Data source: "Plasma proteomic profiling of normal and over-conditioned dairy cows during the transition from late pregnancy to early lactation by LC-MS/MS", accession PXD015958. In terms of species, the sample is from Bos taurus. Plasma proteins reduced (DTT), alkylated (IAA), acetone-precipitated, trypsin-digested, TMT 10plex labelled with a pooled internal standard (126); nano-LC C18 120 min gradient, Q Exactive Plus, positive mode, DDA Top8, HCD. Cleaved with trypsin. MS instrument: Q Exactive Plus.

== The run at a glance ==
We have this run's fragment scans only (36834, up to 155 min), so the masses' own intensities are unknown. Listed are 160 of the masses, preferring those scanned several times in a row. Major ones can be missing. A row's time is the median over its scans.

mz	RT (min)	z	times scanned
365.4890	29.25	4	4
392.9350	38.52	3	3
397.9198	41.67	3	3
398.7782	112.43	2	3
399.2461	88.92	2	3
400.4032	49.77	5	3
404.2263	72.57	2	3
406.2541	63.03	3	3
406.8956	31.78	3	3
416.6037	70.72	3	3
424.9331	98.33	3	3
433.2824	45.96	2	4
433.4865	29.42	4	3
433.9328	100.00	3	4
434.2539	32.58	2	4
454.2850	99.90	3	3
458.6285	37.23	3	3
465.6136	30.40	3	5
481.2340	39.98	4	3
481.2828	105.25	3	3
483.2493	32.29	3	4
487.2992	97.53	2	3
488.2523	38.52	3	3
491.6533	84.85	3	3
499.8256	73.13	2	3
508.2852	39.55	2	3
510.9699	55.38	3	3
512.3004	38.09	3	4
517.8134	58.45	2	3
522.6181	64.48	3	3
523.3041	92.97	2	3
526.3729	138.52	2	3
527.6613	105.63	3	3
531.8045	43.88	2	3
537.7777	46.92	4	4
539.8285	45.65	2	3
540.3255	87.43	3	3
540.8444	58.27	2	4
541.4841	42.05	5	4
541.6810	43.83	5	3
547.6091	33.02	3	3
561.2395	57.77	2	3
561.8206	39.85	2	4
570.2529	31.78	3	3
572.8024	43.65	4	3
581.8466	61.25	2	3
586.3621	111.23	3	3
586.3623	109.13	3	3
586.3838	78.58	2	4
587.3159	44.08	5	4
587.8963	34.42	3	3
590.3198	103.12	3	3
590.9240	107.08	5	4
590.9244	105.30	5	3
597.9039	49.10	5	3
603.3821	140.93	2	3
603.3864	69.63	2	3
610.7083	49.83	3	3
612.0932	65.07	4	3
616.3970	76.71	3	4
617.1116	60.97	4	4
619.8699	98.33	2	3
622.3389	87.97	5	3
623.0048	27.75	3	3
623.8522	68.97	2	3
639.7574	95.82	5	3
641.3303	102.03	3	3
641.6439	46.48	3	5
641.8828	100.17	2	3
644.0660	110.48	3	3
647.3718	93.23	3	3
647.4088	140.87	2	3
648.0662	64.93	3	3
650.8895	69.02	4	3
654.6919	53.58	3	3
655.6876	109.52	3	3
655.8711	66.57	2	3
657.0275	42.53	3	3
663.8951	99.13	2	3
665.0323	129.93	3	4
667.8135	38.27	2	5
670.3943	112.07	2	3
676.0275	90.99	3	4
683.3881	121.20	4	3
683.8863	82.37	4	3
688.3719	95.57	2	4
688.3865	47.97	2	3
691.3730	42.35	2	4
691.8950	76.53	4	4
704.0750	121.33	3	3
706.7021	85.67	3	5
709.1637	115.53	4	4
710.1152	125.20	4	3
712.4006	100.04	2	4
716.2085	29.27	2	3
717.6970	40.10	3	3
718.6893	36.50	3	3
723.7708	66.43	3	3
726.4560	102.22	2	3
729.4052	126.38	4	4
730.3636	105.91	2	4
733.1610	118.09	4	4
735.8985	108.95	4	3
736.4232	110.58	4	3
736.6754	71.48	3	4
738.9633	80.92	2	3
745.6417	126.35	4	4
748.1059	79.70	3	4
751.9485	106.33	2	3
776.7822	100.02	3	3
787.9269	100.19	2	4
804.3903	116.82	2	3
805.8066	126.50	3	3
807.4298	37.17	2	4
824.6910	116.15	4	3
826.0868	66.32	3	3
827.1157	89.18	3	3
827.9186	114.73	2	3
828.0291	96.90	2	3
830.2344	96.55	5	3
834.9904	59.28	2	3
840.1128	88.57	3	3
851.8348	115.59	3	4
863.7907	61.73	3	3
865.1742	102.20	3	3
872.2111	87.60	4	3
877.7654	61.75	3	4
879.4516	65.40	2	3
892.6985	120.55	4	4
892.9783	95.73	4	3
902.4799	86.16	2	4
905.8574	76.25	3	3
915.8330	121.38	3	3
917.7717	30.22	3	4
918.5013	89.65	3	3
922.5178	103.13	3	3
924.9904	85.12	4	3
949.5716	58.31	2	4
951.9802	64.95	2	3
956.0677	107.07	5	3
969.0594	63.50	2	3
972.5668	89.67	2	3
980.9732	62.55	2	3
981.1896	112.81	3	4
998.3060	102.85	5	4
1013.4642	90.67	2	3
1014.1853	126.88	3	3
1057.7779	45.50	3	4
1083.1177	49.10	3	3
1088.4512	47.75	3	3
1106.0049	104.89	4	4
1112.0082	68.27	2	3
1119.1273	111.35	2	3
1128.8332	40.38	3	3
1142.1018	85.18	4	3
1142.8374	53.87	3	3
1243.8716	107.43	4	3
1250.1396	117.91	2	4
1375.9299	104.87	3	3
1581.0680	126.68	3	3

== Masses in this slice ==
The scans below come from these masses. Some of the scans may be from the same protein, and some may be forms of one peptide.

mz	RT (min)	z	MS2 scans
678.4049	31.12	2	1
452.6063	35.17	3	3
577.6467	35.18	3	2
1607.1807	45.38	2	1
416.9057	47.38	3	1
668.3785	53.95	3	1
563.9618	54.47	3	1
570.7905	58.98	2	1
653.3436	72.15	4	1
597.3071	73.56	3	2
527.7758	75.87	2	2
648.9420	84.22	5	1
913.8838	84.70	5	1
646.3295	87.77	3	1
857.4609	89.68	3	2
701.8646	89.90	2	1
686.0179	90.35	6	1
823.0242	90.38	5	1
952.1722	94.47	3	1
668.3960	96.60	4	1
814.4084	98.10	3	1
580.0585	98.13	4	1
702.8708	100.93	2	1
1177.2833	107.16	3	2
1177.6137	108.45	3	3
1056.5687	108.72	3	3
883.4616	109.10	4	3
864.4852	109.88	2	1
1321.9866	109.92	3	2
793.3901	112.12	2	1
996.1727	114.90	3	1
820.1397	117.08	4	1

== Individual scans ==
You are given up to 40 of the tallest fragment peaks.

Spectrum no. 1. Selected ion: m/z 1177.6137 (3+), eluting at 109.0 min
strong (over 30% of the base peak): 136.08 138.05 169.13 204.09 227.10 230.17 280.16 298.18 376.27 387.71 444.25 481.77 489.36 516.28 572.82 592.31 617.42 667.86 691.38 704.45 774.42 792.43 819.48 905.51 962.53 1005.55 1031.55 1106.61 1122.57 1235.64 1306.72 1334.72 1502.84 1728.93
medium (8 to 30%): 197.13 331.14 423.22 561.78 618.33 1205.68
Annotated peaks:
136.08 → immonium Y
169.13 → internal-PV-CO
197.13 → internal-PV
227.10 → internal-PE
230.17 → cleaved tag
280.16 → internal-PVT-H2O
298.18 → internal-PVT
331.14 → internal-LGC[Carbamidomethyl]
376.27 → y_1
423.22 → internal-PEPV
489.36 → y_2
592.31 → b_4
617.42 → y_4
691.38 → b_5
704.45 → y_5
774.42 → b_6-H2O
792.43 → b_6
819.48 → y_6
905.51 → b_7
962.53 → b_8
1005.55 → y_7
1106.61 → y_8
1122.57 → b_9
1205.68 → y_9
1235.64 → b_10
1306.72 → y_10
1334.72 → b_11
1502.84 → y_12
1728.93 → y_14
Best match: [TMT6plex]-SSSTVTLGC[Carbamidomethyl]LVSSYMPEPVTVTWN[Deamidated]SGALK[TMT6plex]
Confidence: near certain, 99%
Protein: Ig-like domain-containing protein (A0A3Q1M3L6)

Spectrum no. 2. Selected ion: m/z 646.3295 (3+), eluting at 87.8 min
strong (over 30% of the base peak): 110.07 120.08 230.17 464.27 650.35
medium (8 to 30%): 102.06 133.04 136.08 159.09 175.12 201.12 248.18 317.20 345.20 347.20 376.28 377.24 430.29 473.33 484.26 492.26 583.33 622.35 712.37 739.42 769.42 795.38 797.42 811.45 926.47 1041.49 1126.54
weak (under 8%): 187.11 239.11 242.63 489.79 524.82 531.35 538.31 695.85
Annotated peaks:
102.06 → immonium E
110.07 → immonium H
120.08 → immonium F
159.09 → immonium W
175.12 → y_1
230.17 → cleaved tag
239.11 → internal-HT
242.63 → y_4 2+
347.20 → y_3
377.24 → b_1
464.27 → b_2
484.26 → y_4
583.33 → y_5
622.35 → a_3
650.35 → b_3
712.37 → y_6
769.42 → a_4
797.42 → b_4
811.45 → y_7
926.47 → y_8
1041.49 → y_9
1126.54 → b_7
Best match: [TMT6plex]-FSWFVDDVEVHTAR
Confidence: near certain, 99%
Protein: a variant or close relative of Ig-like domain-containing protein (A0A3Q1M3L6)

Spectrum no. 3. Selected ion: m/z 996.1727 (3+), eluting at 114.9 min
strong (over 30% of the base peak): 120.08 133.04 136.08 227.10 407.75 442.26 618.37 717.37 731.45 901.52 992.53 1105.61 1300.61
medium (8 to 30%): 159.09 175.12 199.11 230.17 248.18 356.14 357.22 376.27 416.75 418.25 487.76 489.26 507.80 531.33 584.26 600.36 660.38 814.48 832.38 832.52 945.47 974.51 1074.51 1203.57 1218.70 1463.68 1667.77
Annotated peaks:
120.08 → immonium F
133.04 → immonium C(cam)
136.08 → immonium Y
159.09 → immonium W
175.12 → y_1
199.11 → internal-PE-CO
227.10 → internal-PE
230.17 → cleaved tag
356.14 → internal-PEE
418.25 → b_2
489.26 → y_3
531.33 → b_3
584.26 → internal-PEEID
600.36 → b_4-H2O
717.37 → y_5
731.45 → b_5
814.48 → b_6-H2O
974.51 → b_7-H2O
992.53 → b_7
1074.51 → y_8
1105.61 → b_8
1203.57 → y_9
1218.70 → b_9
1300.61 → y_10
1463.68 → y_11
1667.77 → y_13
Best match: [TMT6plex]-STLSLTC[Carbamidomethyl]LITGFYPEEIDVEWQR
Confidence: near certain, 99%
Protein: a variant or close relative of Ig-like domain-containing protein (A0A3Q1M3L6)

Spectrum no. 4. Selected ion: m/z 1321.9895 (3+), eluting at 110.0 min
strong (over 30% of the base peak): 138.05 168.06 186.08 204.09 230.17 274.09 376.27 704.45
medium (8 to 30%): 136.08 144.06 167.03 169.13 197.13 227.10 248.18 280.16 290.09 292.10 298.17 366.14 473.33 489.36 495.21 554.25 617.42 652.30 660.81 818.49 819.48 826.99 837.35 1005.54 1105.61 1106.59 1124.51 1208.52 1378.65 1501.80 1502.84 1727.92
Against scan 1, the neutral mass is about 433.13 Da heavier. Shared peaks include that scan's y_1, y_2, y_4, y_5, y_6, y_7, y_8 and y_12. Shifted by that mass: scan 1's b_5 to 1124.51 (b_9 here).
Annotated peaks:
136.08 → immonium Y
230.17 → cleaved tag
280.16 → internal-PVT-H2O
298.17 → internal-PVT
376.27 → y_1
489.36 → y_2
617.42 → y_4
704.45 → y_5
819.48 → y_6
837.35 → b_6
1005.54 → y_7
1106.59 → y_8
1124.51 → b_9
1502.84 → y_12
Best match: [TMT6plex]-C[Carbamidomethyl]GDTSSSTVTLGC[Carbamidomethyl]LVSSYMPEPVTVTWN[Deamidated]SGALK[TMT6plex]
Confidence: very likely, 85%
Other contenders: something else, long shot, 15%
Protein: a variant or close relative of Ig-like domain-containing protein (A0A3Q1M3L6)

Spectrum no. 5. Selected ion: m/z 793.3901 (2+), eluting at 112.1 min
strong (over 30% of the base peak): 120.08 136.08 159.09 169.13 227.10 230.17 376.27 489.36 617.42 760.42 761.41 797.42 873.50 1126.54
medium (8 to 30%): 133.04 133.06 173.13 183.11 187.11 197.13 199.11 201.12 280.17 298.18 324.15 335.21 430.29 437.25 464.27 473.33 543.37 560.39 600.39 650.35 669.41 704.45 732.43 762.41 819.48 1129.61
Annotated peaks:
120.08 → immonium F
133.06 → y_1
159.09 → immonium W
230.17 → cleaved tag
464.27 → b_2
650.35 → b_3
797.42 → b_4
1126.54 → b_7
Best match: [TMT6plex]-FSWFVDDVEVN
Confidence: near certain, 99%
Protein: Ig-like domain-containing protein (A0A3Q1M3L6)

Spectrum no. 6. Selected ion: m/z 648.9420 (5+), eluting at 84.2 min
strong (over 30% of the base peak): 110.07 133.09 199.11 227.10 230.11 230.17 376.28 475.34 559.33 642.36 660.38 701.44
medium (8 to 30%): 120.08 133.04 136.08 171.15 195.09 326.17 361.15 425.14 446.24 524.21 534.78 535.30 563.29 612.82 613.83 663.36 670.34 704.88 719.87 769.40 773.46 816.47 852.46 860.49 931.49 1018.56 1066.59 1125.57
Annotated peaks:
110.07 → immonium H
133.04 → immonium C(cam)
195.09 → internal-GH
199.11 → internal-TP
227.10 → internal-PE
230.17 → cleaved tag
326.17 → internal-PEV
361.15 → internal-VTC[Carbamidomethyl]
376.28 → y_1
425.14 → internal-GHDD
446.24 → b_2
475.34 → y_2
534.78 → y_7 2+
559.33 → b_3
563.29 → y_8 2+
612.82 → y_9 2+
642.36 → b_4-H2O
660.38 → b_4
670.34 → y_10 2+
701.44 → y_4
719.87 → y_11 2+
769.40 → y_12 2+
773.46 → b_5
816.47 → y_5
860.49 → b_6
931.49 → y_6
1018.56 → b_8
1125.57 → y_8
Best match: [TMT6plex]-DTLTISGTPEVTC[Carbamidomethyl]VVVDVGHDDPEVK[TMT6plex]
Confidence: near certain, 99%
Protein: Ig-like domain-containing protein (A0A3Q1M3L6)

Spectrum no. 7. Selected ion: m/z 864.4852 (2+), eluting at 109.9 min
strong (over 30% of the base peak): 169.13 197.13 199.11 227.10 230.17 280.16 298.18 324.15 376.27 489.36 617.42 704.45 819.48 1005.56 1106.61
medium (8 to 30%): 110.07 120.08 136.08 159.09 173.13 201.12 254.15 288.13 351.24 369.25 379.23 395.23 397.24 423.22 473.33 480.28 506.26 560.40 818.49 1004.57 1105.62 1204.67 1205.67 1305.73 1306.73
Relative to scan 1, this peptide measures about 1802.86 Da lighter. Shared peaks include scan 1's y_1, y_2, y_4 and y_5.
Annotated peaks:
159.09 → immonium W
169.13 → internal-PV-CO
173.13 → internal-VT-CO
197.13 → internal-PV
199.11 → a_2
201.12 → internal-VT
227.10 → b_2
230.17 → cleaved tag
280.16 → internal-PVT-H2O
288.13 → internal-TW
298.18 → internal-PVT
324.15 → b_3
376.27 → y_1
395.23 → a_4
397.24 → internal-PVTV
423.22 → b_4
489.36 → y_2
506.26 → b_5-H2O
560.40 → y_3
617.42 → y_4
704.45 → y_5
818.49 → y_6
1004.57 → y_7
1105.62 → y_8
1305.73 → y_10
1306.73 → y_10 iso1
Best match: PEPVTVTWNSGALK[TMT6plex]
Confidence: very likely, 90%
Protein: Ig-like domain-containing protein (A0A3Q1M3L6)

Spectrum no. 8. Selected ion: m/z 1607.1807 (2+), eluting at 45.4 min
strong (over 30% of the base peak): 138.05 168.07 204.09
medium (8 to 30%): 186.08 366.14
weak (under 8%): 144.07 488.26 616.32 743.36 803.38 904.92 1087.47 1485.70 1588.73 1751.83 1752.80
Annotated peaks:
138.05 → oxonium HexNAc fragment
144.07 → oxonium HexNAc fragment
168.07 → oxonium HexNAc-2H2O
186.08 → oxonium HexNAc-H2O
204.09 → oxonium HexNAc
366.14 → oxonium HexHexNAc
488.26 → b_2
616.32 → b_3
803.38 → Y1 2+
904.92 → Y2 2+
1751.83 → Y1+Fuc
Best match: [TMT6plex]-EEQFN[Glycan:HexNAc5Hex4Fuc1]STYR isolated at M+1
Confidence: very likely, 90%
Protein: Ig-like domain-containing protein (A0A3Q1M3L6)

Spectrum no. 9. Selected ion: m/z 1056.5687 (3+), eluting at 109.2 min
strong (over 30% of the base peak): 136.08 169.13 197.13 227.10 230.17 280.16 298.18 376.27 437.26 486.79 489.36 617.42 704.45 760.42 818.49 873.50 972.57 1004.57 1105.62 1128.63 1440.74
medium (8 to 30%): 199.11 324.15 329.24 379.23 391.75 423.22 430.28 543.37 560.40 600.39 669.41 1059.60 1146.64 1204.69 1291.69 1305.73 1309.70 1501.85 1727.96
Compared with scan 7, the neutral mass is about 1439.73 Da heavier. The peaks in common include scan 7's y_2, y_3, y_4, y_5, y_6, y_7, y_8 and y_10.
Annotated peaks:
136.08 → immonium Y
169.13 → internal-PV-CO
197.13 → internal-PV
199.11 → internal-PE-CO
227.10 → internal-PE
230.17 → cleaved tag
280.16 → internal-PVT-H2O
298.18 → internal-PVT
324.15 → internal-PEP
329.24 → b_1
376.27 → y_1
423.22 → internal-PEPV
430.28 → b_2
489.36 → y_2
543.37 → b_3
560.40 → y_3
600.39 → b_4
617.42 → y_4
704.45 → y_5
760.42 → b_5
818.49 → y_6
873.50 → b_6
972.57 → b_7
1004.57 → y_7
1059.60 → b_8
1105.62 → y_8
1128.63 → b_9-H2O
1146.64 → b_9
1204.69 → y_9
1291.69 → b_10-H2O
1305.73 → y_10
1309.70 → b_10
1440.74 → b_11
1501.85 → y_12
1727.96 → y_14
Best match: [TMT6plex]-VTLGC[Carbamidomethyl]LVSSYMPEPVTVTWNSGALK[TMT6plex]
Confidence: near certain, 99%
Protein: Ig-like domain-containing protein (A0A3Q1M3L6)

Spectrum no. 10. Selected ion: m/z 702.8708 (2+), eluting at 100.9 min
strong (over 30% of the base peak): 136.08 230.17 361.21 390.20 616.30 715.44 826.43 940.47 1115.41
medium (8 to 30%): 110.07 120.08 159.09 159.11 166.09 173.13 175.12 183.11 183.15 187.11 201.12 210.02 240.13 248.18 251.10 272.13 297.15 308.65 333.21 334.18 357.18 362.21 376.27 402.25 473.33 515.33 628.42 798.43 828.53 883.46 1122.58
Annotated peaks:
120.08 → immonium F
166.09 → y_1
230.17 → cleaved tag
334.18 → y_3-H2O
362.21 → a_1
390.20 → b_1
616.30 → b_3
798.43 → a_5
826.43 → b_5
883.46 → b_6
940.47 → b_7
1122.58 → b_9-H2O
Best match: [TMT6plex]-C[Carbamidomethyl]PEPLGGLSVF
Confidence: near certain, 99%
Protein: a variant or close relative of Ig-like domain-containing protein (A0A3Q1M3L6)

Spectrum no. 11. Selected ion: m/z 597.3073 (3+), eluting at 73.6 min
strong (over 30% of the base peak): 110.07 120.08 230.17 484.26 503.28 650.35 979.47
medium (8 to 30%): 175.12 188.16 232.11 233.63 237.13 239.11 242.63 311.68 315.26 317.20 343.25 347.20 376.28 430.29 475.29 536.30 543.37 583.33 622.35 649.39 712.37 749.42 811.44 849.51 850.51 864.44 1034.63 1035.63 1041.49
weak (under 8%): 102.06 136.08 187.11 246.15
Compared with scan 2, this peptide measures about 147.07 Da lighter. Recurring here: that scan's y_1, y_3, y_4, y_4 2+, y_5, y_6, y_7 and y_9. Shifted by that mass: scan 2's b_2 to 317.20 (b_1 here), b_3 to 503.28 (b_2 here), b_4 to 650.35 (b_3 here), b_7 to 979.47 (b_6 here).
Annotated peaks:
102.06 → immonium E
110.07 → immonium H
120.08 → immonium F
175.12 → y_1
230.17 → cleaved tag
233.63 → y_4-H2O 2+
237.13 → internal-VH
239.11 → internal-HT
242.63 → y_4 2+
246.15 → y_2
317.20 → b_1
347.20 → y_3
475.29 → a_2
484.26 → y_4
503.28 → b_2
583.33 → y_5
622.35 → a_3
650.35 → b_3
712.37 → y_6
749.42 → b_4
811.44 → y_7
864.44 → b_5
979.47 → b_6
1041.49 → y_9
Best match: [TMT6plex]-SWFVDDVEVHTAR
Confidence: near certain, 99%
Protein: a variant or close relative of Ig-like domain-containing protein (A0A3Q1M3L6)

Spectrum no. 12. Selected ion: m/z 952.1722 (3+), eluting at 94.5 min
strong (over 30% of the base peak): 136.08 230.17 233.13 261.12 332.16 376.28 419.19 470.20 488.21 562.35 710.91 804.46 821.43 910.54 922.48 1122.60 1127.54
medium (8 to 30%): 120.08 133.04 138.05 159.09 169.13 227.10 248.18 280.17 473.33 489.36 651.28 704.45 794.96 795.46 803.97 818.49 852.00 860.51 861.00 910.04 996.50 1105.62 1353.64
Against scan 9, the neutral mass is about 313.19 Da lighter. Shared peaks include scan 9's y_1, y_2, y_5, y_6 and y_8. Shifted by that mass: that scan's b_10 to 996.50 (b_7 here), b_11 to 1127.54 (b_8 here).
Annotated peaks:
133.04 → immonium C(cam)
136.08 → immonium Y
159.09 → immonium W
230.17 → cleaved tag
376.28 → y_1
489.36 → y_2
704.45 → y_5
818.49 → y_6
996.50 → b_7
1105.62 → y_8
1127.54 → b_8
1353.64 → b_10
Best match: [TMT6plex]-GC[Carbamidomethyl]LVSSYMPEPVTVTWNSGALK[TMT6plex]
Confidence: very likely, 90%
Protein: Ig-like domain-containing protein (A0A3Q1M3L6)

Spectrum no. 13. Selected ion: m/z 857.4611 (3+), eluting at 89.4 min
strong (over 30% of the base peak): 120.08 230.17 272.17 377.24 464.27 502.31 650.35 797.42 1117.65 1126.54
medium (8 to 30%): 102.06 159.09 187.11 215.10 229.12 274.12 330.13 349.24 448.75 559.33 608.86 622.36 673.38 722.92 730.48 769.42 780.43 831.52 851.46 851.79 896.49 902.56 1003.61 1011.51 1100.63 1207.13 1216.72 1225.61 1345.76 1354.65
Compared with scan 5, this peptide measures about 984.60 Da heavier. The peaks in common include scan 5's b_2, b_3, b_4 and b_7. Shifted by that mass: scan 5's y_1 to 1117.65 (y_8 here).
Annotated peaks:
102.06 → immonium E
120.08 → immonium F
159.09 → immonium W
187.11 → internal-VD-CO
215.10 → internal-VD
229.12 → internal-VE
230.17 → cleaved tag
272.17 → y_2
274.12 → internal-SW
330.13 → internal-VDD
349.24 → a_1
377.24 → b_1
464.27 → b_2
502.31 → y_7 2+
559.33 → y_8 2+
608.86 → y_9 2+
622.36 → a_3
650.35 → b_3
673.38 → y_10 2+
722.92 → y_11 2+
730.48 → y_4
769.42 → a_4
780.43 → y_12 2+
797.42 → b_4
831.52 → y_5
851.46 → precursor-H2O 3+
851.79 → precursor-NH3 3+
896.49 → b_5
902.56 → y_6
1003.61 → y_7
1011.51 → b_6
1100.63 → y_8-NH3
1117.65 → y_8
1126.54 → b_7
1216.72 → y_9
1225.61 → b_8
1345.76 → y_10
1354.65 → b_9
Best match: [TMT6plex]-FSWFVDDVEVNTATTK[TMT6plex]PR
Confidence: near certain, 99%
Protein: Ig-like domain-containing protein (A0A3Q1M3L6)

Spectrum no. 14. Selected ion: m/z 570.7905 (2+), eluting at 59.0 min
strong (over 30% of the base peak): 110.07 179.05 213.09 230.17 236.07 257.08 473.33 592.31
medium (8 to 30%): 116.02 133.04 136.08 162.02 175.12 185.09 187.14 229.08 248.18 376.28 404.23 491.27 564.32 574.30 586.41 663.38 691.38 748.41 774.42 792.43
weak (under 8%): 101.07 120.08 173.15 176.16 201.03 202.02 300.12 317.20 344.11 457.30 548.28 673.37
Compared with scan 1, this peptide measures about 2390.25 Da lighter. Shared peaks include scan 1's b_4, b_5 and b_6.
Annotated peaks:
133.04 → immonium C(cam)
179.05 → y_1
230.17 → cleaved tag
236.07 → y_2
317.20 → b_1
404.23 → b_2
491.27 → b_3
564.32 → a_4
574.30 → b_4-H2O
592.31 → b_4
663.38 → a_5
673.37 → b_5-H2O
691.38 → b_5
774.42 → b_6-H2O
792.43 → b_6
Best match: [TMT6plex]-SSSTVTLGC[Carbamidomethyl]
Confidence: near certain, 99%
Protein: Ig-like domain-containing protein (A0A3Q1M3L6)

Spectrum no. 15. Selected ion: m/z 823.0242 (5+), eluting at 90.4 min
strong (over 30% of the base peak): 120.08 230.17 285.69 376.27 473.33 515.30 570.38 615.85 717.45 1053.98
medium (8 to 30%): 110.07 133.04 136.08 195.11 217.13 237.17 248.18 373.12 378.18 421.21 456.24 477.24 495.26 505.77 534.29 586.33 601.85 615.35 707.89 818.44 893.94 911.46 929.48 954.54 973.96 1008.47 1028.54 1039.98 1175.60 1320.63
Annotated peaks:
120.08 → immonium F
133.04 → immonium C(cam)
195.11 → internal-PP
230.17 → cleaved tag
237.17 → y_2 2+
285.69 → y_3 2+
373.12 → internal-PC[Carbamidomethyl]D
376.27 → y_1
421.21 → internal-PPPE
473.33 → y_2
495.26 → internal-PGGPSV
515.30 → b_3
534.29 → internal-PPPEL
570.38 → y_3
615.35 → internal-C[Carbamidomethyl]K[TMT6plex]P
615.85 → b_7 2+
707.89 → b_9 2+
717.45 → y_4
893.94 → b_12 2+
954.54 → y_16 2+
973.96 → b_13 2+
1053.98 → b_14 2+
Best match: [TMT6plex]-AVDPTC[Carbamidomethyl]K[TMT6plex]PSPC[Carbamidomethyl]DC[Carbamidomethyl]C[Carbamidomethyl]PPPELPGGPSVFIFPPK[TMT6plex]
Confidence: very likely, 90%
Protein: Ig-like domain-containing protein (A0A3Q1M3L6)

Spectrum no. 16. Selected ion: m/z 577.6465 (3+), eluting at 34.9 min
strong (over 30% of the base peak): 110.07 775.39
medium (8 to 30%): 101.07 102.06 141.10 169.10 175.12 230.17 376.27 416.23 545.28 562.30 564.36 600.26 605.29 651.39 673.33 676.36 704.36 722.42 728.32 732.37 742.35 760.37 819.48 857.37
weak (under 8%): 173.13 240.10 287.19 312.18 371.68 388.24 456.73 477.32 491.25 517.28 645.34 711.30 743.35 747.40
Annotated peaks:
110.07 → immonium H
141.10 → internal-PA-CO
169.10 → internal-PA
230.17 → cleaved tag
376.27 → y_1
456.73 → b_6 2+
477.32 → y_2
491.25 → b_2
564.36 → y_3
605.29 → b_3
651.39 → y_4
676.36 → a_4
704.36 → b_4
722.42 → y_5
747.40 → a_5
775.39 → b_5
819.48 → y_6
Best match: [TMT6plex]-TC[Carbamidomethyl]NVAHPASSTK[TMT6plex]
Confidence: near certain, 99%
Protein: Ig-like domain-containing protein (A0A3Q1M3L6)

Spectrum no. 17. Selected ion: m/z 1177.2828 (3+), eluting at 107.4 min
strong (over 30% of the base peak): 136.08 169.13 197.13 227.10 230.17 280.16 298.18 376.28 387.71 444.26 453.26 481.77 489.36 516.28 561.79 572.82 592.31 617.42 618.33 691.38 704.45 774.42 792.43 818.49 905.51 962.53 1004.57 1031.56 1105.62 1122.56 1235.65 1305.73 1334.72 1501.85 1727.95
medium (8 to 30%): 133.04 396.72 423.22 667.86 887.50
Compared with scan 1, the neutral mass is about 0.99 Da lighter. Shared peaks include scan 1's b_8, b_9, b_10, b_11, y_1, y_2, y_4 and y_5. Moved by the same mass: scan 1's y_6 to 818.49, y_7 to 1004.57, y_8 to 1105.62, y_10 to 1305.73, y_12 to 1501.85.
Annotated peaks:
133.04 → immonium C(cam)
136.08 → immonium Y
169.13 → internal-PV-CO
197.13 → internal-PV
227.10 → internal-PE
230.17 → cleaved tag
280.16 → internal-PVT-H2O
298.18 → internal-PVT
376.28 → y_1
423.22 → internal-PEPV
489.36 → y_2
592.31 → b_4
617.42 → y_4
691.38 → b_5
704.45 → y_5
774.42 → b_6-H2O
792.43 → b_6
818.49 → y_6
887.50 → b_7-H2O
905.51 → b_7
962.53 → b_8
1004.57 → y_7
1105.62 → y_8
1122.56 → b_9
1235.65 → b_10
1305.73 → y_10
1334.72 → b_11
1501.85 → y_12
1727.95 → y_14
Best match: [TMT6plex]-SSSTVTLGC[Carbamidomethyl]LVSSYMPEPVTVTWNSGALK[TMT6plex]
Confidence: near certain, 99%
Protein: Ig-like domain-containing protein (A0A3Q1M3L6)

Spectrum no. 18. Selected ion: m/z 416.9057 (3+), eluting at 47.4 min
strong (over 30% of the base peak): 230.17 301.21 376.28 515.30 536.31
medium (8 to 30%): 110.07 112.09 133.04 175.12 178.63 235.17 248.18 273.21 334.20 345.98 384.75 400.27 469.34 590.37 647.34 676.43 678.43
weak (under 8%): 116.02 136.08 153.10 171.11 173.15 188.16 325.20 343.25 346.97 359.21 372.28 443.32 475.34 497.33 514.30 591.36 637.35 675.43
Annotated peaks:
133.04 → immonium C(cam)
230.17 → cleaved tag
273.21 → a_1
301.21 → b_1
372.28 → a_2
376.28 → y_1
400.27 → b_2
515.30 → b_3
536.31 → y_2
637.35 → y_3
Best match: [TMT6plex]-AVDPTC[Carbamidomethyl]K[TMT6plex]
Confidence: near certain, 99%
Protein: Ig-like domain-containing protein (A0A3Q1M3L6)

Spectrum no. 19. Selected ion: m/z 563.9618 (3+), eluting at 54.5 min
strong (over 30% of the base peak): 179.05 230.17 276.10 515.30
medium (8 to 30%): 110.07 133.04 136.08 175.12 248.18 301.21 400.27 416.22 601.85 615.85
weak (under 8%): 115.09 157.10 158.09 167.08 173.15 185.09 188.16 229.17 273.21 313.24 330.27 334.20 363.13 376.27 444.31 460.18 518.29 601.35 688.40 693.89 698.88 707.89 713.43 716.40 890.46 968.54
Against scan 18, this peptide measures about 441.17 Da heavier. Shared peaks include that scan's b_1, b_2 and b_3.
Annotated peaks:
133.04 → immonium C(cam)
157.10 → internal-PS-CO
167.08 → internal-PS-H2O
179.05 → y_1
185.09 → internal-PS
230.17 → cleaved tag
273.21 → a_1
276.10 → y_2
301.21 → b_1
363.13 → y_3
400.27 → b_2
460.18 → y_4
515.30 → b_3
518.29 → internal-C[Carbamidomethyl]K[TMT6plex]
615.85 → b_7 2+
698.88 → b_9-H2O 2+
707.89 → b_9 2+
716.40 → internal-PTC[Carbamidomethyl]K[TMT6plex]
Best match: [TMT6plex]-AVDPTC[Carbamidomethyl]K[TMT6plex]PSPC[Carbamidomethyl]
Confidence: near certain, 99%
Protein: Ig-like domain-containing protein (A0A3Q1M3L6)

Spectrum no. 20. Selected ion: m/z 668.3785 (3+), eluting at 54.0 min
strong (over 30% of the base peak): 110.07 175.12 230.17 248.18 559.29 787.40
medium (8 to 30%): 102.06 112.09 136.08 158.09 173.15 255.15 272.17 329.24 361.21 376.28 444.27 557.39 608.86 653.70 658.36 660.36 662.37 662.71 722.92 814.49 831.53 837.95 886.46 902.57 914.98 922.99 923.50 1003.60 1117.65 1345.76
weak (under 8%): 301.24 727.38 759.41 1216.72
Against scan 13, the neutral mass is about 567.25 Da lighter. Shared peaks include scan 13's y_2, y_5, y_7, y_8, y_9, y_9 2+, y_10 and y_11 2+. Moved by the same mass: that scan's b_5 to 329.24 (b_1 here), b_6 to 444.27 (b_2 here), b_7 to 559.29 (b_3 here), b_8 to 658.36 (b_4 here), b_9 to 787.40 (b_5 here).
Annotated peaks:
102.06 → immonium E
112.09 → immonium R-NH3
158.09 → y_1-NH3
175.12 → y_1
230.17 → cleaved tag
255.15 → y_2-NH3
272.17 → y_2
301.24 → a_1
329.24 → b_1
444.27 → b_2
559.29 → b_3
608.86 → y_9 2+
658.36 → b_4
662.37 → precursor-H2O 3+
662.71 → precursor-NH3 3+
722.92 → y_11 2+
759.41 → a_5
787.40 → b_5
814.49 → y_5-NH3
831.53 → y_5
837.95 → y_13 2+
886.46 → b_6
1003.60 → y_7
1117.65 → y_8
1216.72 → y_9
1345.76 → y_10
Best match: [TMT6plex]-VDDVEVNTATTK[TMT6plex]PR
Confidence: near certain, 99%
Protein: Ig-like domain-containing protein (A0A3Q1M3L6)

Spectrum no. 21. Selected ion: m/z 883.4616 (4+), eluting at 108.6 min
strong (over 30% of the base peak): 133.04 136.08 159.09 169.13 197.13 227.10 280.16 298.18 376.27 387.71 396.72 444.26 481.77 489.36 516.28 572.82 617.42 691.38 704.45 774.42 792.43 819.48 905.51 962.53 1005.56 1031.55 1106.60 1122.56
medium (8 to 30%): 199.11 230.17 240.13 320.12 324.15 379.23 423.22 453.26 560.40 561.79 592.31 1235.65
The same neutral mass as scan 1, at another charge and at about the same time. Shared peaks include scan 1's b_10, y_1, y_2, y_4, y_5, y_6, y_7 and y_8.
Annotated peaks:
133.04 → immonium C(cam)
136.08 → immonium Y
159.09 → immonium W
169.13 → internal-PV-CO
197.13 → internal-PV
199.11 → internal-PE-CO
227.10 → internal-PE
230.17 → cleaved tag
280.16 → internal-PVT-H2O
298.18 → internal-PVT
324.15 → internal-PEP
376.27 → y_1
423.22 → internal-PEPV
489.36 → y_2
560.40 → y_3
592.31 → b_4
617.42 → y_4
691.38 → b_5
704.45 → y_5
774.42 → b_6-H2O
792.43 → b_6
819.48 → y_6
905.51 → b_7
962.53 → b_8
1005.56 → y_7
1106.60 → y_8
1122.56 → b_9
1235.65 → b_10
Best match: [TMT6plex]-SSSTVTLGC[Carbamidomethyl]LVSSYMPEPVTVTWN[Deamidated]SGALK[TMT6plex]
Confidence: near certain, 99%
Protein: Ig-like domain-containing protein (A0A3Q1M3L6)

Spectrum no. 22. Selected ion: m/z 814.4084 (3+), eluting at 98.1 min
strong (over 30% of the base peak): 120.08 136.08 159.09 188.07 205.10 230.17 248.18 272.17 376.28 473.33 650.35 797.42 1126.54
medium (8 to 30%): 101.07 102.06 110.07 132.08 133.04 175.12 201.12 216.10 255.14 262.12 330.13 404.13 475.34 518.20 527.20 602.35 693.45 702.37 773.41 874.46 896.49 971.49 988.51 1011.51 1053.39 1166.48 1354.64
Against scan 13, the neutral mass is about 129.16 Da lighter. Recurring here: that scan's b_3, b_4, b_5, b_6, b_7, b_9 and y_2. Moved by the same mass: that scan's y_5 to 702.37, y_6 to 773.41, y_7 to 874.46, y_8 to 988.51.
Annotated peaks:
102.06 → immonium E
120.08 → immonium F
159.09 → immonium W
175.12 → y_1
216.10 → internal-NT
230.17 → cleaved tag
255.14 → y_2-NH3
272.17 → y_2
330.13 → internal-VDD
650.35 → b_3
702.37 → y_5
773.41 → y_6
797.42 → b_4
874.46 → y_7
896.49 → b_5
971.49 → y_8-NH3
988.51 → y_8
1011.51 → b_6
1126.54 → b_7
1354.64 → b_9
Best match: [TMT6plex]-FSWFVDDVEVNTATTK[Succinyl]PR
Confidence: very likely, 85%
Other contenders: something else, long shot, 15%
Protein: Ig-like domain-containing protein (A0A3Q1M3L6)

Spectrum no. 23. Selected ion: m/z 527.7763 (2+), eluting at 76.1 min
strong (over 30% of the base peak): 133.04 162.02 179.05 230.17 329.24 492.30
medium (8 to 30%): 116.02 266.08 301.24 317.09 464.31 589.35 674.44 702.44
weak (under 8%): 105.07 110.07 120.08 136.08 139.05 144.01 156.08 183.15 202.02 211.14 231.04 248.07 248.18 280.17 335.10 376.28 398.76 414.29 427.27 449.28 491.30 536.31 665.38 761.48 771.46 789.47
Annotated peaks:
133.04 → immonium C(cam)
136.08 → immonium Y
179.05 → y_1
183.15 → internal-PL-CO
211.14 → internal-PL
230.17 → cleaved tag
248.07 → y_2-H2O
266.08 → y_2
301.24 → a_1
329.24 → b_1
335.10 → y_3-H2O
464.31 → a_2
492.30 → b_2
589.35 → b_3
674.44 → a_4
702.44 → b_4
761.48 → a_5
771.46 → b_5-H2O
789.47 → b_5
Best match: [TMT6plex]-VYPLSSC[Carbamidomethyl]
Confidence: near certain, 99%
Protein: Ig-like domain-containing protein (A0A3Q1M3L6)

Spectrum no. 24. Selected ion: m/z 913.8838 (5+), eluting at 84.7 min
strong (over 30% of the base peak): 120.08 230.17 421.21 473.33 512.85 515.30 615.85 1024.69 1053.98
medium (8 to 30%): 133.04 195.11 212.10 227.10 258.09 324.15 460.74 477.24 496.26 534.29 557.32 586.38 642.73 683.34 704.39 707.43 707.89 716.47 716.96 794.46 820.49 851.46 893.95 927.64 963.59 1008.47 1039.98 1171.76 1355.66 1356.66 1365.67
Compared with scan 15, the neutral mass is about 454.30 Da heavier. Shared peaks include that scan's b_3, b_7 2+, b_9 2+, b_12 2+, b_14 2+ and y_2. Moved by the same mass, divided by the ion's charge: scan 15's y_3 to 1024.69 (y_5 here), y_3 2+ to 512.85 (y_5 2+ here), y_4 to 1171.76 (y_6 here).
Annotated peaks:
120.08 → immonium F
133.04 → immonium C(cam)
195.11 → internal-PP
212.10 → internal-PGG
227.10 → internal-PE
230.17 → cleaved tag
258.09 → internal-PC[Carbamidomethyl]
324.15 → internal-PPE
421.21 → internal-PPPE
473.33 → y_2
512.85 → y_5 2+
515.30 → b_3
534.29 → internal-PPPEL
586.38 → y_6 2+
615.85 → b_7 2+
642.73 → y_14 3+
707.89 → b_9 2+
820.49 → y_19 3+
893.95 → b_12 2+
927.64 → y_4
963.59 → y_14 2+
1024.69 → y_5
1053.98 → b_14 2+
1171.76 → y_6
Best match: [TMT6plex]-AVDPTC[Carbamidomethyl]K[TMT6plex]PSPC[Carbamidomethyl]DC[Carbamidomethyl]C[Carbamidomethyl]PPPELPGGPSVFIFPPK[TMT6plex]PK[TMT6plex]
Confidence: very likely, 90%
Protein: Ig-like domain-containing protein (A0A3Q1M3L6)

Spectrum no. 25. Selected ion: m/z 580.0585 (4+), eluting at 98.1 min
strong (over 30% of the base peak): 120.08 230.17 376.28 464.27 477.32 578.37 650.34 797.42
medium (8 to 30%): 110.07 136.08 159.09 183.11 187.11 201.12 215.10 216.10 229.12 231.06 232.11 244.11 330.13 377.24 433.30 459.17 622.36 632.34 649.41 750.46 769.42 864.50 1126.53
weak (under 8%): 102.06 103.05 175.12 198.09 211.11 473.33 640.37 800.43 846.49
Relative to scan 13, the neutral mass is about 253.16 Da lighter. Shared peaks include scan 13's b_1, b_2, b_3, b_4 and b_7. Shifted by that mass: scan 13's y_4 to 477.32 (y_2 here), y_5 to 578.37 (y_3 here), y_6 to 649.41 (y_4 here), y_8 to 864.50 (y_6 here).
Annotated peaks:
102.06 → immonium E
120.08 → immonium F
159.09 → immonium W
187.11 → internal-VD-CO
198.09 → internal-NT-H2O
201.12 → internal-VE-CO
211.11 → internal-VE-H2O
215.10 → internal-VD
216.10 → internal-NT
229.12 → internal-VE
230.17 → cleaved tag
231.06 → internal-DD
330.13 → internal-VDD
376.28 → y_1
377.24 → b_1
459.17 → internal-DDVE
464.27 → b_2
477.32 → y_2
578.37 → y_3
622.36 → a_3
632.34 → b_3-H2O
649.41 → y_4
650.34 → b_3
769.42 → a_4
797.42 → b_4
846.49 → y_6-H2O
864.50 → y_6
1126.53 → b_7
Best match: [TMT6plex]-FSWFVDDVEVNTATTK[TMT6plex]
Confidence: near certain, 99%
Protein: Ig-like domain-containing protein (A0A3Q1M3L6)

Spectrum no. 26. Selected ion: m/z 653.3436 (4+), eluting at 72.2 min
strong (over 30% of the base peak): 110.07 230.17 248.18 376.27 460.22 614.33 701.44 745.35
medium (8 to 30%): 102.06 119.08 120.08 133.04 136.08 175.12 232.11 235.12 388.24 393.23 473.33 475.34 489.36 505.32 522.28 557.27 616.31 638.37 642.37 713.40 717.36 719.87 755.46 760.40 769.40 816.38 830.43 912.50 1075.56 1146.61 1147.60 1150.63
Relative to scan 6, the neutral mass is about 630.33 Da lighter. The peaks in common include scan 6's y_1, y_2, y_4, y_11 2+ and y_12 2+. Shifted by that mass: scan 6's b_8 to 388.24 (b_2 here).
Annotated peaks:
102.06 → immonium E
110.07 → immonium H
133.04 → immonium C(cam)
230.17 → cleaved tag
376.27 → y_1
388.24 → b_2
460.22 → internal-VTC[Carbamidomethyl]V
475.34 → y_2
614.33 → b_4
701.44 → y_4
713.40 → b_5
719.87 → y_11 2+
760.40 → y_12-H2O 2+
769.40 → y_12 2+
Best match: [TMT6plex]-GTPEVTC[Carbamidomethyl]VVVDVGHDDPEVK[TMT6plex]
Confidence: very likely, 90%
Protein: Ig-like domain-containing protein (A0A3Q1M3L6)

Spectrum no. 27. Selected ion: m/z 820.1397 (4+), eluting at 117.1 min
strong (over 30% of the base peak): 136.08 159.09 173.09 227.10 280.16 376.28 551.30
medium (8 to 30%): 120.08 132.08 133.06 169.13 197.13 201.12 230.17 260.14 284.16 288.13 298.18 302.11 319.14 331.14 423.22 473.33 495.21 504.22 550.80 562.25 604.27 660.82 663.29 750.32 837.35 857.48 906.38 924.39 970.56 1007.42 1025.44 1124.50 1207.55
Against scan 4, this peptide measures about 686.42 Da lighter. The peaks in common include that scan's b_6 and b_9. Moved by the same mass: that scan's y_6 to 133.06 (y_1 here).
Annotated peaks:
133.06 → y_1
136.08 → immonium Y
159.09 → immonium W
169.13 → internal-PV-CO
197.13 → internal-PV
201.12 → internal-TV
227.10 → internal-PE
230.17 → cleaved tag
260.14 → internal-TW-CO
280.16 → internal-PVT-H2O
288.13 → internal-TW
298.18 → internal-PVT
302.11 → y_2-NH3
319.14 → y_2
331.14 → internal-LGC[Carbamidomethyl]
423.22 → internal-PEPV
562.25 → b_3
663.29 → b_4
750.32 → b_5
837.35 → b_6
906.38 → b_7-H2O
924.39 → b_7
1007.42 → b_8-H2O
1025.44 → b_8
1124.50 → b_9
1207.55 → b_10-H2O
Best match: [TMT6plex]-C[Carbamidomethyl]GDTSSSTVTLGC[Carbamidomethyl]LVSSYMPEPVTVTWN
Confidence: very likely, 90%
Protein: a variant or close relative of Ig-like domain-containing protein (A0A3Q1M3L6)

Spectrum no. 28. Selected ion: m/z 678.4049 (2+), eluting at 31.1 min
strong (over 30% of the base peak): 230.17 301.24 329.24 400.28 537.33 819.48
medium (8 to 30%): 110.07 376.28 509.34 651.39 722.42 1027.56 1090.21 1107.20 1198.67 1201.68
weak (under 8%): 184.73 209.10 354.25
Relative to scan 16, this peptide measures about 375.12 Da lighter. The peaks in common include that scan's y_1, y_4, y_5 and y_6. Shifted by that mass: scan 16's b_4 to 329.24 (b_1 here), b_5 to 400.28 (b_2 here).
Annotated peaks:
110.07 → immonium H
209.10 → internal-AH
230.17 → cleaved tag
301.24 → a_1
329.24 → b_1
376.28 → y_1
400.28 → b_2
509.34 → a_3
537.33 → b_3
651.39 → y_4
722.42 → y_5
819.48 → y_6
Best match: [TMT6plex]-VAHPASSTK[TMT6plex]
Confidence: near certain, 99%
Protein: Ig-like domain-containing protein (A0A3Q1M3L6)

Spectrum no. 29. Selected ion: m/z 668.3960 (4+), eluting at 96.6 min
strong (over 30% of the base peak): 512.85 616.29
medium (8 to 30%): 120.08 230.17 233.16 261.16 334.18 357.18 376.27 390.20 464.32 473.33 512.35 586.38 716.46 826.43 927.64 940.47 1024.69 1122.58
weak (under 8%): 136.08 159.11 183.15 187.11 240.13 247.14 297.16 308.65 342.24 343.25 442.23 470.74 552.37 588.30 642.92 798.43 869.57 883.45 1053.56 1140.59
Compared with scan 10, this peptide measures about 1265.83 Da heavier. Recurring here: that scan's b_1, b_3, b_5, b_6 and b_7.
Annotated peaks:
120.08 → immonium F
159.11 → internal-SV-CO
187.11 → internal-SV
230.17 → cleaved tag
233.16 → internal-FI-CO
247.14 → internal-VF
261.16 → internal-FI
334.18 → internal-SVF
342.24 → y_5 3+
376.27 → y_1
390.20 → b_1
464.32 → y_4 2+
473.33 → y_2
512.85 → y_5 2+
552.37 → internal-PPK[TMT6plex]
586.38 → y_6 2+
588.30 → a_3
616.29 → b_3
642.92 → y_7 2+
716.46 → y_8 2+
798.43 → a_5
826.43 → b_5
883.45 → b_6
927.64 → y_4
940.47 → b_7
1024.69 → y_5
1053.56 → b_8
1122.58 → b_9-H2O
1140.59 → b_9
Best match: [TMT6plex]-C[Carbamidomethyl]PEPLGGLSVFIFPPK[TMT6plex]PK[TMT6plex]
Confidence: near certain, 99%
Protein: a variant or close relative of Ig-like domain-containing protein (A0A3Q1M3L6)

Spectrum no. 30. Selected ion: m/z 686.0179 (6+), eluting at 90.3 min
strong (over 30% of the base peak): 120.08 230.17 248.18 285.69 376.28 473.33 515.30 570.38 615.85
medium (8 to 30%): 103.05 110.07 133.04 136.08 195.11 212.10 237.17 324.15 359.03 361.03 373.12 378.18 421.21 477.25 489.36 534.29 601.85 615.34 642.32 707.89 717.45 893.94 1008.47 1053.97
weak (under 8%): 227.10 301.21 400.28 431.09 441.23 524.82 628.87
Same neutral mass as scan 15, at another charge and at about the same time. Recurring here: scan 15's b_12 2+, b_14 2+, y_1, y_2, y_2 2+, y_3, y_3 2+ and y_4.
Annotated peaks:
120.08 → immonium F
133.04 → immonium C(cam)
195.11 → internal-PP
212.10 → internal-PGG
227.10 → internal-PE
230.17 → cleaved tag
237.17 → y_2 2+
285.69 → y_3 2+
301.21 → b_1
324.15 → internal-PPE
373.12 → internal-PC[Carbamidomethyl]D
376.28 → y_1
400.28 → b_2
421.21 → internal-PPPE
473.33 → y_2
515.30 → b_3
534.29 → internal-PPPEL
570.38 → y_3
615.34 → internal-C[Carbamidomethyl]K[TMT6plex]P
615.85 → b_7 2+
707.89 → b_9 2+
717.45 → y_4
893.94 → b_12 2+
1053.97 → b_14 2+
Best match: [TMT6plex]-AVDPTC[Carbamidomethyl]K[TMT6plex]PSPC[Carbamidomethyl]DC[Carbamidomethyl]C[Carbamidomethyl]PPPELPGGPSVFIFPPK[TMT6plex]
Confidence: very likely, 90%
Protein: Ig-like domain-containing protein (A0A3Q1M3L6)

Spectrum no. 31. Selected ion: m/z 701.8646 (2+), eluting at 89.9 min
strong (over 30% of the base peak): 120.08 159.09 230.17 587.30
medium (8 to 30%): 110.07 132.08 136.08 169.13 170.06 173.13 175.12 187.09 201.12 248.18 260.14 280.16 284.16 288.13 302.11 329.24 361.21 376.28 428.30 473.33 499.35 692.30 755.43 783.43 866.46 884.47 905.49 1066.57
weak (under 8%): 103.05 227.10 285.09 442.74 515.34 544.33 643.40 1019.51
Annotated peaks:
159.09 → immonium W
230.17 → cleaved tag
302.11 → y_2-NH3
361.21 → b_1
587.30 → b_3
755.43 → a_5
783.43 → b_5
866.46 → b_6-H2O
884.47 → b_6
1066.57 → b_8-H2O
Best match: [TMT6plex]-MPEPVTVTWN
Confidence: likely, 70%
Other contenders: something else, long shot, 30%
Protein: Ig-like domain-containing protein (A0A3Q1M3L6), if the peptide is right

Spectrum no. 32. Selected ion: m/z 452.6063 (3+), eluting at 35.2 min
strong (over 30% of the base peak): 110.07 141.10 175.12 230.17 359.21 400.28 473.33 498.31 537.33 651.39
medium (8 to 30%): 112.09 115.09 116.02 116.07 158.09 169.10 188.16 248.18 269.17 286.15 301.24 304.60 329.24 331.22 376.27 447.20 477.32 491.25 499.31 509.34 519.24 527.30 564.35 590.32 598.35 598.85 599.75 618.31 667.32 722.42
Same neutral mass as scan 28, at another charge, but 4 min later. The peaks in common include scan 28's b_1, b_2, b_3, y_1, y_4 and y_5.
Annotated peaks:
110.07 → immonium H
230.17 → cleaved tag
269.17 → b_3 2+
301.24 → a_1
329.24 → b_1
376.27 → y_1
400.28 → b_2
477.32 → y_2
509.34 → a_3
537.33 → b_3
564.35 → y_3
651.39 → y_4
722.42 → y_5
Best match: [TMT6plex]-VAHPASSTK[TMT6plex]
Confidence: near certain, 99%
Protein: Ig-like domain-containing protein (A0A3Q1M3L6)

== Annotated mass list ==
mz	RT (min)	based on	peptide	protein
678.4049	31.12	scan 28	[TMT6plex]-VAHPASSTK[TMT6plex]	Ig-like domain-containing protein (A0A3Q1M3L6)
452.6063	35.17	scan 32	[TMT6plex]-VAHPASSTK[TMT6plex]	Ig-like domain-containing protein (A0A3Q1M3L6)
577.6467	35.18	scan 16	[TMT6plex]-TC[Carbamidomethyl]NVAHPASSTK[TMT6plex]	Ig-like domain-containing protein (A0A3Q1M3L6)
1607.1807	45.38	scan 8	[TMT6plex]-EEQFN[Glycan:HexNAc5Hex4Fuc1]STYR isolated at M+1	Ig-like domain-containing protein (A0A3Q1M3L6)
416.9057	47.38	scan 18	[TMT6plex]-AVDPTC[Carbamidomethyl]K[TMT6plex]	Ig-like domain-containing protein (A0A3Q1M3L6)
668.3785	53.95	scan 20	[TMT6plex]-VDDVEVNTATTK[TMT6plex]PR	Ig-like domain-containing protein (A0A3Q1M3L6)
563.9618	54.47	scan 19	[TMT6plex]-AVDPTC[Carbamidomethyl]K[TMT6plex]PSPC[Carbamidomethyl]	Ig-like domain-containing protein (A0A3Q1M3L6)
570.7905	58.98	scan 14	[TMT6plex]-SSSTVTLGC[Carbamidomethyl]	Ig-like domain-containing protein (A0A3Q1M3L6)
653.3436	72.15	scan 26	[TMT6plex]-GTPEVTC[Carbamidomethyl]VVVDVGHDDPEVK[TMT6plex]	Ig-like domain-containing protein (A0A3Q1M3L6)
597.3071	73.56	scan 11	[TMT6plex]-SWFVDDVEVHTAR	a variant or close relative of Ig-like domain-containing protein (A0A3Q1M3L6)
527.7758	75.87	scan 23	[TMT6plex]-VYPLSSC[Carbamidomethyl]	Ig-like domain-containing protein (A0A3Q1M3L6)
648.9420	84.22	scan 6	[TMT6plex]-DTLTISGTPEVTC[Carbamidomethyl]VVVDVGHDDPEVK[TMT6plex]	Ig-like domain-containing protein (A0A3Q1M3L6)
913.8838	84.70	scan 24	[TMT6plex]-AVDPTC[Carbamidomethyl]K[TMT6plex]PSPC[Carbamidomethyl]DC[Carbamidomethyl]C[Carbamidomethyl]PPPELPGGPSVFIFPPK[TMT6plex]PK[TMT6plex]	Ig-like domain-containing protein (A0A3Q1M3L6)
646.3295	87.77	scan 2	[TMT6plex]-FSWFVDDVEVHTAR	a variant or close relative of Ig-like domain-containing protein (A0A3Q1M3L6)
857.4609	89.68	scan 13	[TMT6plex]-FSWFVDDVEVNTATTK[TMT6plex]PR	Ig-like domain-containing protein (A0A3Q1M3L6)
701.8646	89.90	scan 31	[TMT6plex]-MPEPVTVTWN (uncertain)	Ig-like domain-containing protein (A0A3Q1M3L6), if the peptide is right
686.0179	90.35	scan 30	[TMT6plex]-AVDPTC[Carbamidomethyl]K[TMT6plex]PSPC[Carbamidomethyl]DC[Carbamidomethyl]C[Carbamidomethyl]PPPELPGGPSVFIFPPK[TMT6plex]	Ig-like domain-containing protein (A0A3Q1M3L6)
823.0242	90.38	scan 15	[TMT6plex]-AVDPTC[Carbamidomethyl]K[TMT6plex]PSPC[Carbamidomethyl]DC[Carbamidomethyl]C[Carbamidomethyl]PPPELPGGPSVFIFPPK[TMT6plex]	Ig-like domain-containing protein (A0A3Q1M3L6)
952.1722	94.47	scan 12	[TMT6plex]-GC[Carbamidomethyl]LVSSYMPEPVTVTWNSGALK[TMT6plex]	Ig-like domain-containing protein (A0A3Q1M3L6)
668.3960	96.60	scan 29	[TMT6plex]-C[Carbamidomethyl]PEPLGGLSVFIFPPK[TMT6plex]PK[TMT6plex]	a variant or close relative of Ig-like domain-containing protein (A0A3Q1M3L6)
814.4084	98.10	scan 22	[TMT6plex]-FSWFVDDVEVNTATTK[Succinyl]PR	Ig-like domain-containing protein (A0A3Q1M3L6)
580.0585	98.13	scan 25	[TMT6plex]-FSWFVDDVEVNTATTK[TMT6plex]	Ig-like domain-containing protein (A0A3Q1M3L6)
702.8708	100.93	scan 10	[TMT6plex]-C[Carbamidomethyl]PEPLGGLSVF	a variant or close relative of Ig-like domain-containing protein (A0A3Q1M3L6)
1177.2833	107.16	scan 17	[TMT6plex]-SSSTVTLGC[Carbamidomethyl]LVSSYMPEPVTVTWNSGALK[TMT6plex]	Ig-like domain-containing protein (A0A3Q1M3L6)
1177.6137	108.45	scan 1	[TMT6plex]-SSSTVTLGC[Carbamidomethyl]LVSSYMPEPVTVTWN[Deamidated]SGALK[TMT6plex]	Ig-like domain-containing protein (A0A3Q1M3L6)
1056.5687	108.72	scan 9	[TMT6plex]-VTLGC[Carbamidomethyl]LVSSYMPEPVTVTWNSGALK[TMT6plex]	Ig-like domain-containing protein (A0A3Q1M3L6)
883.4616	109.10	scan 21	[TMT6plex]-SSSTVTLGC[Carbamidomethyl]LVSSYMPEPVTVTWN[Deamidated]SGALK[TMT6plex]	Ig-like domain-containing protein (A0A3Q1M3L6)
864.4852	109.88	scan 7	PEPVTVTWNSGALK[TMT6plex]	Ig-like domain-containing protein (A0A3Q1M3L6)
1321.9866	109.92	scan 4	[TMT6plex]-C[Carbamidomethyl]GDTSSSTVTLGC[Carbamidomethyl]LVSSYMPEPVTVTWN[Deamidated]SGALK[TMT6plex]	a variant or close relative of Ig-like domain-containing protein (A0A3Q1M3L6)
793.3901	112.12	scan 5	[TMT6plex]-FSWFVDDVEVN	Ig-like domain-containing protein (A0A3Q1M3L6)
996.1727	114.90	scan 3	[TMT6plex]-STLSLTC[Carbamidomethyl]LITGFYPEEIDVEWQR	a variant or close relative of Ig-like domain-containing protein (A0A3Q1M3L6)
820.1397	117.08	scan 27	[TMT6plex]-C[Carbamidomethyl]GDTSSSTVTLGC[Carbamidomethyl]LVSSYMPEPVTVTWN	a variant or close relative of Ig-like domain-containing protein (A0A3Q1M3L6)

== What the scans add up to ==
- Scans 1, 2, 3, 4, 5, 6, 7, 8, 9, 10, 11, 12, 13, 14, 15, 16, 17, 18, 19, 20, 21, 22, 23, 24, 25, 26, 27, 28, 29, 30 and 32: 26 peptides of Ig-like domain-containing protein (A0A3Q1M3L6) or of its close relatives. Scan 31 may belong here too.